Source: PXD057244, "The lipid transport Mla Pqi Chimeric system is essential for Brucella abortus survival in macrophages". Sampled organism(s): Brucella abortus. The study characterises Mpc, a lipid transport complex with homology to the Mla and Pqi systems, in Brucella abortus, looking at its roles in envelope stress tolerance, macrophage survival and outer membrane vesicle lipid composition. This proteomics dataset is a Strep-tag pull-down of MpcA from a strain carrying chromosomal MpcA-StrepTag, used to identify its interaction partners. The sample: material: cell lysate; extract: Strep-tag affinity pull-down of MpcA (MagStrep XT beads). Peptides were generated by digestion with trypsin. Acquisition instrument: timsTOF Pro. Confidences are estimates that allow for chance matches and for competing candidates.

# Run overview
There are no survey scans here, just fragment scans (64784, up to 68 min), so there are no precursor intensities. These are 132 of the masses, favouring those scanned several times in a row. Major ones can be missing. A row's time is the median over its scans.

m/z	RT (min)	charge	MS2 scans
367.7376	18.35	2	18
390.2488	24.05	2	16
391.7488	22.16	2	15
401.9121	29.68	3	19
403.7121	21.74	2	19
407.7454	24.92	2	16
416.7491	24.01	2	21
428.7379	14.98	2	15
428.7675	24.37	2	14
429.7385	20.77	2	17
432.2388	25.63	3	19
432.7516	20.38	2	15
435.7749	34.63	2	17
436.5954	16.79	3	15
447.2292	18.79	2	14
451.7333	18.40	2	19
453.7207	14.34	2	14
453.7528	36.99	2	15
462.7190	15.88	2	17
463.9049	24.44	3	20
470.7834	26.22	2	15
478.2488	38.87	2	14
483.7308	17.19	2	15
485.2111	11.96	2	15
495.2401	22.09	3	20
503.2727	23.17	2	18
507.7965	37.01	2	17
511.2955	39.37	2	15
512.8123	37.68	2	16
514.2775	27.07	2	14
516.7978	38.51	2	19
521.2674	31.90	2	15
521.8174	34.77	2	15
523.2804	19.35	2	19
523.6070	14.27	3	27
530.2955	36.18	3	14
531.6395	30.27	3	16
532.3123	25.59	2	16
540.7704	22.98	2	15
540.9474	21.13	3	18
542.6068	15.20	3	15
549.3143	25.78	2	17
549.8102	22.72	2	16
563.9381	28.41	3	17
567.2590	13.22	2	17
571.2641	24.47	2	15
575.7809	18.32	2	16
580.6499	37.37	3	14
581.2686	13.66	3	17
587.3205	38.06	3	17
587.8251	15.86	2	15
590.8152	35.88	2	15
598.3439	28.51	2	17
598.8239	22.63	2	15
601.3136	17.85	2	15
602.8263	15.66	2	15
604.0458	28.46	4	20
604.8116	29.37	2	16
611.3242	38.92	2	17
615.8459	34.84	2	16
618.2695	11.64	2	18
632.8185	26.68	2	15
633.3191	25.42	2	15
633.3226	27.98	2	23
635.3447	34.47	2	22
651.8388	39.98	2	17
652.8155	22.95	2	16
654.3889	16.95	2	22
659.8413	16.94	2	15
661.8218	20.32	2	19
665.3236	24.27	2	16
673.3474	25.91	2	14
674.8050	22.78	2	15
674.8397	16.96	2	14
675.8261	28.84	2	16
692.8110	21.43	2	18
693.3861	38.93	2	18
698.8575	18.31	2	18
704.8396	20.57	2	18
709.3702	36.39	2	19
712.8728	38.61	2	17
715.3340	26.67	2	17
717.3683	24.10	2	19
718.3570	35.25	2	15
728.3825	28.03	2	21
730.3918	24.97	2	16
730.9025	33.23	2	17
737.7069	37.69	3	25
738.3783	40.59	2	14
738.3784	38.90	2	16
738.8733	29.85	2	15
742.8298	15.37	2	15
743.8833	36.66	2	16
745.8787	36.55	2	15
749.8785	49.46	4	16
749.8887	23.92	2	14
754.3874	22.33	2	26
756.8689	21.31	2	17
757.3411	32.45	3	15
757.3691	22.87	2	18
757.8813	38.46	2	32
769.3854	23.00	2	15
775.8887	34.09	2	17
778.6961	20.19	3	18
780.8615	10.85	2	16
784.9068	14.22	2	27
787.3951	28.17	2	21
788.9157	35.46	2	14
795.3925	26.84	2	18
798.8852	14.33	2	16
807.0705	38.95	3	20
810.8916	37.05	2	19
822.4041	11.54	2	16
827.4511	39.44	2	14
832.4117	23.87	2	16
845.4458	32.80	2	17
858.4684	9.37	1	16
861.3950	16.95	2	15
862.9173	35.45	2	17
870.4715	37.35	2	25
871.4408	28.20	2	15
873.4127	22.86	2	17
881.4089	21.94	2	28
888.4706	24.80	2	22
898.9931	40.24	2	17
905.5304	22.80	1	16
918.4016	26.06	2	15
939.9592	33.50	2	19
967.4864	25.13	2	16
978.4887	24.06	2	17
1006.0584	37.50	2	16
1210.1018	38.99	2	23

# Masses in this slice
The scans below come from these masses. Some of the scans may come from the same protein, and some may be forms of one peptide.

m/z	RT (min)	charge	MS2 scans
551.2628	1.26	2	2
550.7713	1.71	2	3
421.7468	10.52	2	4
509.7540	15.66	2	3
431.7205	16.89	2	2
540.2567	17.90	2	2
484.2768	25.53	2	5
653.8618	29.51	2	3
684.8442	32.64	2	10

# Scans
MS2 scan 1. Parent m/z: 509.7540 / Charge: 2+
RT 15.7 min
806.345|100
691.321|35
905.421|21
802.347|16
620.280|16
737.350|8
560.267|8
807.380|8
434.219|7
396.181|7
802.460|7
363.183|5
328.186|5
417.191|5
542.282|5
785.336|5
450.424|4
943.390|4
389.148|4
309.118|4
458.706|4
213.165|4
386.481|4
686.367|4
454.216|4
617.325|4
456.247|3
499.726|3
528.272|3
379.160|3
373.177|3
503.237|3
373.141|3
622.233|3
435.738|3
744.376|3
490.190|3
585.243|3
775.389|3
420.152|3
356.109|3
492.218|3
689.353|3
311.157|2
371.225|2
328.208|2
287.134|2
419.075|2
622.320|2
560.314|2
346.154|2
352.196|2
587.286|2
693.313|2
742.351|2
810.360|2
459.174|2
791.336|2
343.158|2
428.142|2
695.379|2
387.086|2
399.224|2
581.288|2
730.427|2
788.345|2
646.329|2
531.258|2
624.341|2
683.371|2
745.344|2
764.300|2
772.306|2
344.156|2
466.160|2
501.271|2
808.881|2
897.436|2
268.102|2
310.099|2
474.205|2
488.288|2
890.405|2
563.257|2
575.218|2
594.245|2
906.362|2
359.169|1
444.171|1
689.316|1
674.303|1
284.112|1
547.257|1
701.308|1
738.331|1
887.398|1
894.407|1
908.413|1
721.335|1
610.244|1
Best candidate: IVDAGEAGMR (99%)
Source protein: Pseudouridine synthase (BruAb1_1005, Q57DC9)
Assigned peaks: 363.183 (y3), 434.219 (y4), 563.257 (y5), 620.280 (y6), 691.321 (y7), 806.345 (y8), 905.421 (y9), 328.186 (b3), 399.224 (b4), 456.247 (b5), 346.154 (y3-NH3), 417.191 (y4-NH3), 674.303 (y7-NH3), 788.345 (y8-H2O), 887.398 (y9-H2O), 389.148 (EAGM internal)

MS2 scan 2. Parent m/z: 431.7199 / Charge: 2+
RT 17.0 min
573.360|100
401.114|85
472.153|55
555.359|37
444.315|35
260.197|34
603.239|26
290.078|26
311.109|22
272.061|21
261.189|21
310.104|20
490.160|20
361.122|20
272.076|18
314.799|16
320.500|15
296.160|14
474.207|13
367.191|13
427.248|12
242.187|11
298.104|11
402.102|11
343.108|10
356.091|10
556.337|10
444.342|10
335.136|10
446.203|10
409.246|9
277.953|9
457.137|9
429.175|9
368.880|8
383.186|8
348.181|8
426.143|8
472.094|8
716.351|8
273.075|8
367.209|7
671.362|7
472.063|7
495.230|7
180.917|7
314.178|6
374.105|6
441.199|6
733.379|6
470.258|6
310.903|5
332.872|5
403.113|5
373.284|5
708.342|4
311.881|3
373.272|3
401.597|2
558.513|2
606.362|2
Best candidate: EC[+57.0215]EAILK (99%)
Source protein: Glycine--tRNA ligase alpha subunit (glyQ, Q57EW2)
Assigned peaks: 260.197 (y2), 373.284 (y3), 444.315 (y4), 573.360 (y5), 733.379 (y6), 290.078 (b2), 490.160 (b4), 603.239 (b5), 242.187 (y2-H2O), 555.359 (y5-H2O), 556.337 (y5-NH3), 716.351 (y6-NH3), 401.114 (b3-H2O), 472.153 (b4-H2O)

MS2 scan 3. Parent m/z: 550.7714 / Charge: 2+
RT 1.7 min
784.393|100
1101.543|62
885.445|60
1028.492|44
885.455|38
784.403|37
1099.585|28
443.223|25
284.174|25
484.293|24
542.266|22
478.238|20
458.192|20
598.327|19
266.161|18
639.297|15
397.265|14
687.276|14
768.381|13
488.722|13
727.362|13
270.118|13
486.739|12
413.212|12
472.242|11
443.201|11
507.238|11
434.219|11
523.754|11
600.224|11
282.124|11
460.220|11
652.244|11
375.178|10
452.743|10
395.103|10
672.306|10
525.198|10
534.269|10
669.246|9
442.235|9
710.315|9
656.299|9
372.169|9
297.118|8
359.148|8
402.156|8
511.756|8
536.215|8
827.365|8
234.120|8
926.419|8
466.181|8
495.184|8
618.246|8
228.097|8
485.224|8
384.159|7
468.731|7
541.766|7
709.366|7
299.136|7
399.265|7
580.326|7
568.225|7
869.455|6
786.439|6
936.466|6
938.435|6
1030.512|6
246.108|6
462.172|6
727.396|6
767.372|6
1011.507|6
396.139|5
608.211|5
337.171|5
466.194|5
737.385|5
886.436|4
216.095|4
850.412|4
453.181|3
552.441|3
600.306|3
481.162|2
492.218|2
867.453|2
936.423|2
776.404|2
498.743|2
Best candidate: AGSTGENSLHK (99%)
Source protein: Glycine--tRNA ligase alpha subunit (glyQ, Q57EW2)
Assigned peaks: 284.174 (y2), 484.293 (y4), 598.327 (y5), 727.362 (y6), 784.393 (y7), 885.445 (y8), 443.223 (y8²⁺), 486.739 (y9²⁺), 216.095 (b3), 266.161 (y2-H2O), 580.326 (y5-H2O), 709.366 (y6-H2O), 767.372 (y7-NH3), 434.219 (y8-H2O²⁺), 299.136 (b4-H2O), 600.224 (b7-NH3), 936.423 (b10-H2O), 541.766 (precursor-H2O²⁺), 542.266 (precursor-NH3²⁺), 228.097 (GST-H2O internal), 246.108 (GST internal)

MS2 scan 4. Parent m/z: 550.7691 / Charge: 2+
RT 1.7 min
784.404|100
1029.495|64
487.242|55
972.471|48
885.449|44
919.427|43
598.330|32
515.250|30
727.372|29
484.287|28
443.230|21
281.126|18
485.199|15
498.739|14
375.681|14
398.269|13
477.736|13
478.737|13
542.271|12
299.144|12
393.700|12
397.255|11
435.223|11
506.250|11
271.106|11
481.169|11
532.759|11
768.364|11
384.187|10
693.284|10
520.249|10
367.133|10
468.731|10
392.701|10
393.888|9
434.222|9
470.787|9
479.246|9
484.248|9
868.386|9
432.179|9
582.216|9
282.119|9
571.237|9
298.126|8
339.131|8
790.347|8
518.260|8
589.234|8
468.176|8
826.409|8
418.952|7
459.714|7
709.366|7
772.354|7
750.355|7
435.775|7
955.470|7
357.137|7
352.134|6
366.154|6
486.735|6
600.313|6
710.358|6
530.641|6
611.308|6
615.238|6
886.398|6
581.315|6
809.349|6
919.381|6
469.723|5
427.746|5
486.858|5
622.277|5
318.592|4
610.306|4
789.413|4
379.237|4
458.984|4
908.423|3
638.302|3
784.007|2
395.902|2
The same precursor as scan 3 and at about the same time. Shared peaks include scan 3's y4, y5, y6, y8, y8²⁺ and y9²⁺.
Best candidate: AGSTGENSLHK (99%)
Source protein: Glycine--tRNA ligase alpha subunit (glyQ, Q57EW2)
Assigned peaks: 397.255 (y3), 484.287 (y4), 598.330 (y5), 727.372 (y6), 392.701 (y7²⁺), 885.449 (y8), 443.230 (y8²⁺), 972.471 (y9), 486.735 (y9²⁺), 1029.495 (y10), 515.250 (y10²⁺), 709.366 (y6-H2O), 384.187 (y7-NH3²⁺), 434.222 (y8-H2O²⁺), 477.736 (y9-H2O²⁺), 506.250 (y10-H2O²⁺), 485.199 (b6-H2O)

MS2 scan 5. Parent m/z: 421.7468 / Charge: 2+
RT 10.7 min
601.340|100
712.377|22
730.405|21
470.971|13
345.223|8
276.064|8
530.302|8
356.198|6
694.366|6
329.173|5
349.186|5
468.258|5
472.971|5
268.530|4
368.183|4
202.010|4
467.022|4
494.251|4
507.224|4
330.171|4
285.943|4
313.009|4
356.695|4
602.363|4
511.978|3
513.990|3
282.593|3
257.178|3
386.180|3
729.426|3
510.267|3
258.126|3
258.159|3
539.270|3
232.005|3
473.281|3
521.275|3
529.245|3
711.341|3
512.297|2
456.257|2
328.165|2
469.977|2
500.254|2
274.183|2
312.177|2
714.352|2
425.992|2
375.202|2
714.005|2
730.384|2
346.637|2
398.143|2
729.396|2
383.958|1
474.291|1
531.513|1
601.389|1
Best candidate: IQAGQAVR (99%)
Source protein: Pseudouridine synthase (BruAb1_1005, Q57DC9)
Assigned peaks: 274.183 (y2), 345.223 (y3), 473.281 (y4), 530.302 (y5), 601.340 (y6), 729.396 (y7), 456.257 (y4-NH3), 712.377 (y7-NH3)

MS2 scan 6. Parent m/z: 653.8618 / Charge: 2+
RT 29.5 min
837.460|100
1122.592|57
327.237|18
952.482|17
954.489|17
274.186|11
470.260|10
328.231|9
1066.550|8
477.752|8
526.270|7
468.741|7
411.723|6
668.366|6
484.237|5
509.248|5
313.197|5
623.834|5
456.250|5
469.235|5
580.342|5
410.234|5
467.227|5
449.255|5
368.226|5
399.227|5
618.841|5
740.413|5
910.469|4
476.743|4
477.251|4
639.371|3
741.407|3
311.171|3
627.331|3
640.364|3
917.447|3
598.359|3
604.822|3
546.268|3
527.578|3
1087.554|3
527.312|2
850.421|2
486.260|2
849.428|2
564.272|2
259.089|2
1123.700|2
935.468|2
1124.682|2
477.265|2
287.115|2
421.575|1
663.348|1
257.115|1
Best candidate: AIGLDPTLHDVR (99%)
Source protein: Glycine--tRNA ligase alpha subunit (glyQ, Q57EW2)
Assigned peaks: 274.186 (y2), 526.270 (y4), 740.413 (y6), 837.460 (y7), 952.482 (y8), 476.743 (y8²⁺), 1122.592 (y10), 470.260 (b5), 668.366 (b7), 509.248 (y4-NH3), 410.234 (y7-H2O²⁺), 935.468 (y8-NH3), 640.364 (a7), 467.227 (TLHD internal), 564.272 (PTLHD internal), 663.348 (PTLHDV internal)

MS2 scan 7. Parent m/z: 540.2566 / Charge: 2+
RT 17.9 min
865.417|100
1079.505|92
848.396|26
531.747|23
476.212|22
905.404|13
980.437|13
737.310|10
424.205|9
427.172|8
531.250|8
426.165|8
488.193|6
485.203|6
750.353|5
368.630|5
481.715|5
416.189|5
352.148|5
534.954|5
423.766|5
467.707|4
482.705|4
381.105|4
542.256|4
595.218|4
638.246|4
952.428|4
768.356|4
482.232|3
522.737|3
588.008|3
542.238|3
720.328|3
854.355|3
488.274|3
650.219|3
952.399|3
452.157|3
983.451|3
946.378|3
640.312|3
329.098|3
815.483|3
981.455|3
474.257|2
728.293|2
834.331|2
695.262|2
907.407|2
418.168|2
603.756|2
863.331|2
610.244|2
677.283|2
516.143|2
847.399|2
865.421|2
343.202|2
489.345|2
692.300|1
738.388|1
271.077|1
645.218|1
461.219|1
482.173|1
Best candidate: unassigned

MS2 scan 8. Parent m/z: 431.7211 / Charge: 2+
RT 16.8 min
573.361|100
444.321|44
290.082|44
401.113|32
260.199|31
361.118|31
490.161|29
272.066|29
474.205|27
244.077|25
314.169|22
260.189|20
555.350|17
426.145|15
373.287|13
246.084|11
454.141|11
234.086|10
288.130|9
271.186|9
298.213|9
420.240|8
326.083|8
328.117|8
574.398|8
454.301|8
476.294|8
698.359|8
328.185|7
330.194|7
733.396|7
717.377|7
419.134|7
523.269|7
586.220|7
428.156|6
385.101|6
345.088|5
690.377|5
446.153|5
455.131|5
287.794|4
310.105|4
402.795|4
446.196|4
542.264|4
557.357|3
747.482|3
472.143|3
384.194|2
Same precursor as scan 2 and at about the same time. Shared peaks include scan 2's b2, b4, y2, y3, y4, y5 and y6.
Best candidate: EC[+57.0215]EAILK (99%)
Source protein: Glycine--tRNA ligase alpha subunit (glyQ, Q57EW2)
Assigned peaks: 260.199 (y2), 373.287 (y3), 444.321 (y4), 573.361 (y5), 733.396 (y6), 290.082 (b2), 419.134 (b3), 490.161 (b4), 555.350 (y5-H2O), 272.066 (b2-H2O), 401.113 (b3-H2O), 298.213 (AIL internal), 361.118 (C[+57.0215]EA internal), 474.205 (C[+57.0215]EAI internal)

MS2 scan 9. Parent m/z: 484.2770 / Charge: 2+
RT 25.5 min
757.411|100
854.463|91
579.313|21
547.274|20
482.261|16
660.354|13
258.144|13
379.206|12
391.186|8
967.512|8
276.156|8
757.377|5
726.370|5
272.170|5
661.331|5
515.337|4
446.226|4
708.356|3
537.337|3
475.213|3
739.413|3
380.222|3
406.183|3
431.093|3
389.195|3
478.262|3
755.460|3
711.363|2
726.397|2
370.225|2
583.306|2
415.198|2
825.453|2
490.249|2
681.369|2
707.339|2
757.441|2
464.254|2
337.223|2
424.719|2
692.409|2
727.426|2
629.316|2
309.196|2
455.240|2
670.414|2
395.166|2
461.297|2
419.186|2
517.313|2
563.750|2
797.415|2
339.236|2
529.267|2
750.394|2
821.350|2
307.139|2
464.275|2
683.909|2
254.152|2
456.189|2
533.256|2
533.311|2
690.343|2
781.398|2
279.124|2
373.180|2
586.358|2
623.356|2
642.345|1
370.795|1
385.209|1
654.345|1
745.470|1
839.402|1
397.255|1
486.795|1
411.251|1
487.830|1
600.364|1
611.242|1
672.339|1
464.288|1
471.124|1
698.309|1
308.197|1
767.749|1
Best candidate: IPPLGVDEK (99%)
Source protein: Pseudouridine synthase (BruAb1_1005, Q57DC9)
Assigned peaks: 276.156 (y2), 391.186 (y3), 490.249 (y4), 547.274 (y5), 660.354 (y6), 757.411 (y7), 379.206 (y7²⁺), 854.463 (y8), 308.197 (b3), 692.409 (b7), 258.144 (y2-H2O), 529.267 (y5-H2O), 642.345 (y6-H2O), 739.413 (y7-H2O), 385.209 (LGVD internal), 464.288 (PPLGV internal), 482.261 (PLGVD internal), 579.313 (PPLGVD internal)

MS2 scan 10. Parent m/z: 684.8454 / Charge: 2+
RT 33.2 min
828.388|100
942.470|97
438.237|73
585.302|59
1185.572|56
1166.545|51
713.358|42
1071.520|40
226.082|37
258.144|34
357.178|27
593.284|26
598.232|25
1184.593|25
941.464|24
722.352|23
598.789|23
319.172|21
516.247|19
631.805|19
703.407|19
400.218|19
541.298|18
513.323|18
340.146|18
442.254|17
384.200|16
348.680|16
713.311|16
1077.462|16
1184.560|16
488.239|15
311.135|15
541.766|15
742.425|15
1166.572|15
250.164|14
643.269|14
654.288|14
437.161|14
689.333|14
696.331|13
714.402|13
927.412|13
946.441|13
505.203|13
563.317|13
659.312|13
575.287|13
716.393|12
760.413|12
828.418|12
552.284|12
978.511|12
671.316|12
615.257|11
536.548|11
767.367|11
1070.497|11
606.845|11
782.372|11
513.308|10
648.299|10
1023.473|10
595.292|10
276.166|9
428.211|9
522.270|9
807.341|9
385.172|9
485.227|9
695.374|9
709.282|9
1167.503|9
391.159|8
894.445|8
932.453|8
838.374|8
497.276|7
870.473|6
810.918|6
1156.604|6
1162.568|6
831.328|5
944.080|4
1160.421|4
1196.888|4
Best candidate: not identified

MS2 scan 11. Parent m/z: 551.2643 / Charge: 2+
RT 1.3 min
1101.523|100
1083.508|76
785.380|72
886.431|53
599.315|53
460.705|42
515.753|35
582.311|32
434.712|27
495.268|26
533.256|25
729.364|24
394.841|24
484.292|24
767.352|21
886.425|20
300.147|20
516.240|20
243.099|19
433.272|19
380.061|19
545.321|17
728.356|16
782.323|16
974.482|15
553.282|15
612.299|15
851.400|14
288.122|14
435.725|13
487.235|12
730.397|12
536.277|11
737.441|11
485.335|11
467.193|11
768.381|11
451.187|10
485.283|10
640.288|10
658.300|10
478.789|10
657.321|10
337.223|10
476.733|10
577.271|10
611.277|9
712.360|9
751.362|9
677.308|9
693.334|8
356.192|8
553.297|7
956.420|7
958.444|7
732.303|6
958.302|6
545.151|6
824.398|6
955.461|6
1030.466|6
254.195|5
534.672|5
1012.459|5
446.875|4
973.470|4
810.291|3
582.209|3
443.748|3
Against scan 3, the neutral mass is about 0.99 Da heavier. The peaks in common include that scan's y4. Moved by the same mass, divided by the ion's charge: scan 3's y5 to 599.315, y6 to 728.356, y7 to 785.380, y8 to 886.425, y9²⁺ to 487.235.
Best candidate: AGSTGEN[+0.9840]SLHK (98%)
Source protein: Glycine--tRNA ligase alpha subunit (glyQ, Q57EW2)
Assigned peaks: 484.292 (y4), 599.315 (y5), 728.356 (y6), 785.380 (y7), 886.425 (y8), 973.470 (y9), 487.235 (y9²⁺), 1030.466 (y10), 515.753 (y10²⁺), 434.712 (y8-H2O²⁺), 955.461 (y9-H2O), 956.420 (y9-NH3), 1012.459 (y10-H2O), 1101.523 (precursor), 288.122 (TGE internal)

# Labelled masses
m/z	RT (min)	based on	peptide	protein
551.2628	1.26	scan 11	AGSTGEN[+0.9840]SLHK	glyQ
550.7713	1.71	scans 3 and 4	AGSTGENSLHK	glyQ
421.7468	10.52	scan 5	IQAGQAVR	Pseudouridine synthase (Q57DC9)
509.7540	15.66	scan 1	IVDAGEAGMR	Pseudouridine synthase (Q57DC9)
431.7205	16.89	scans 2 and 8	EC[+57.0215]EAILK	glyQ
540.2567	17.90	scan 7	unknown	-
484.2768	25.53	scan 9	IPPLGVDEK	Pseudouridine synthase (Q57DC9)
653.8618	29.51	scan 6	AIGLDPTLHDVR	glyQ
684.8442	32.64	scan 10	unknown	-

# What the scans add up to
- Scans 1, 5 and 9: 3 peptides of Pseudouridine synthase (BruAb1_1005, Q57DC9). These scans cover residues 8-17 and 56-72 of its 326 residues.
- Scans 2, 3, 4, 6, 8 and 11: 3 peptides of Glycine--tRNA ligase alpha subunit (glyQ, Q57EW2). These scans cover residues 102-113 and 228-245 of its 308 residues.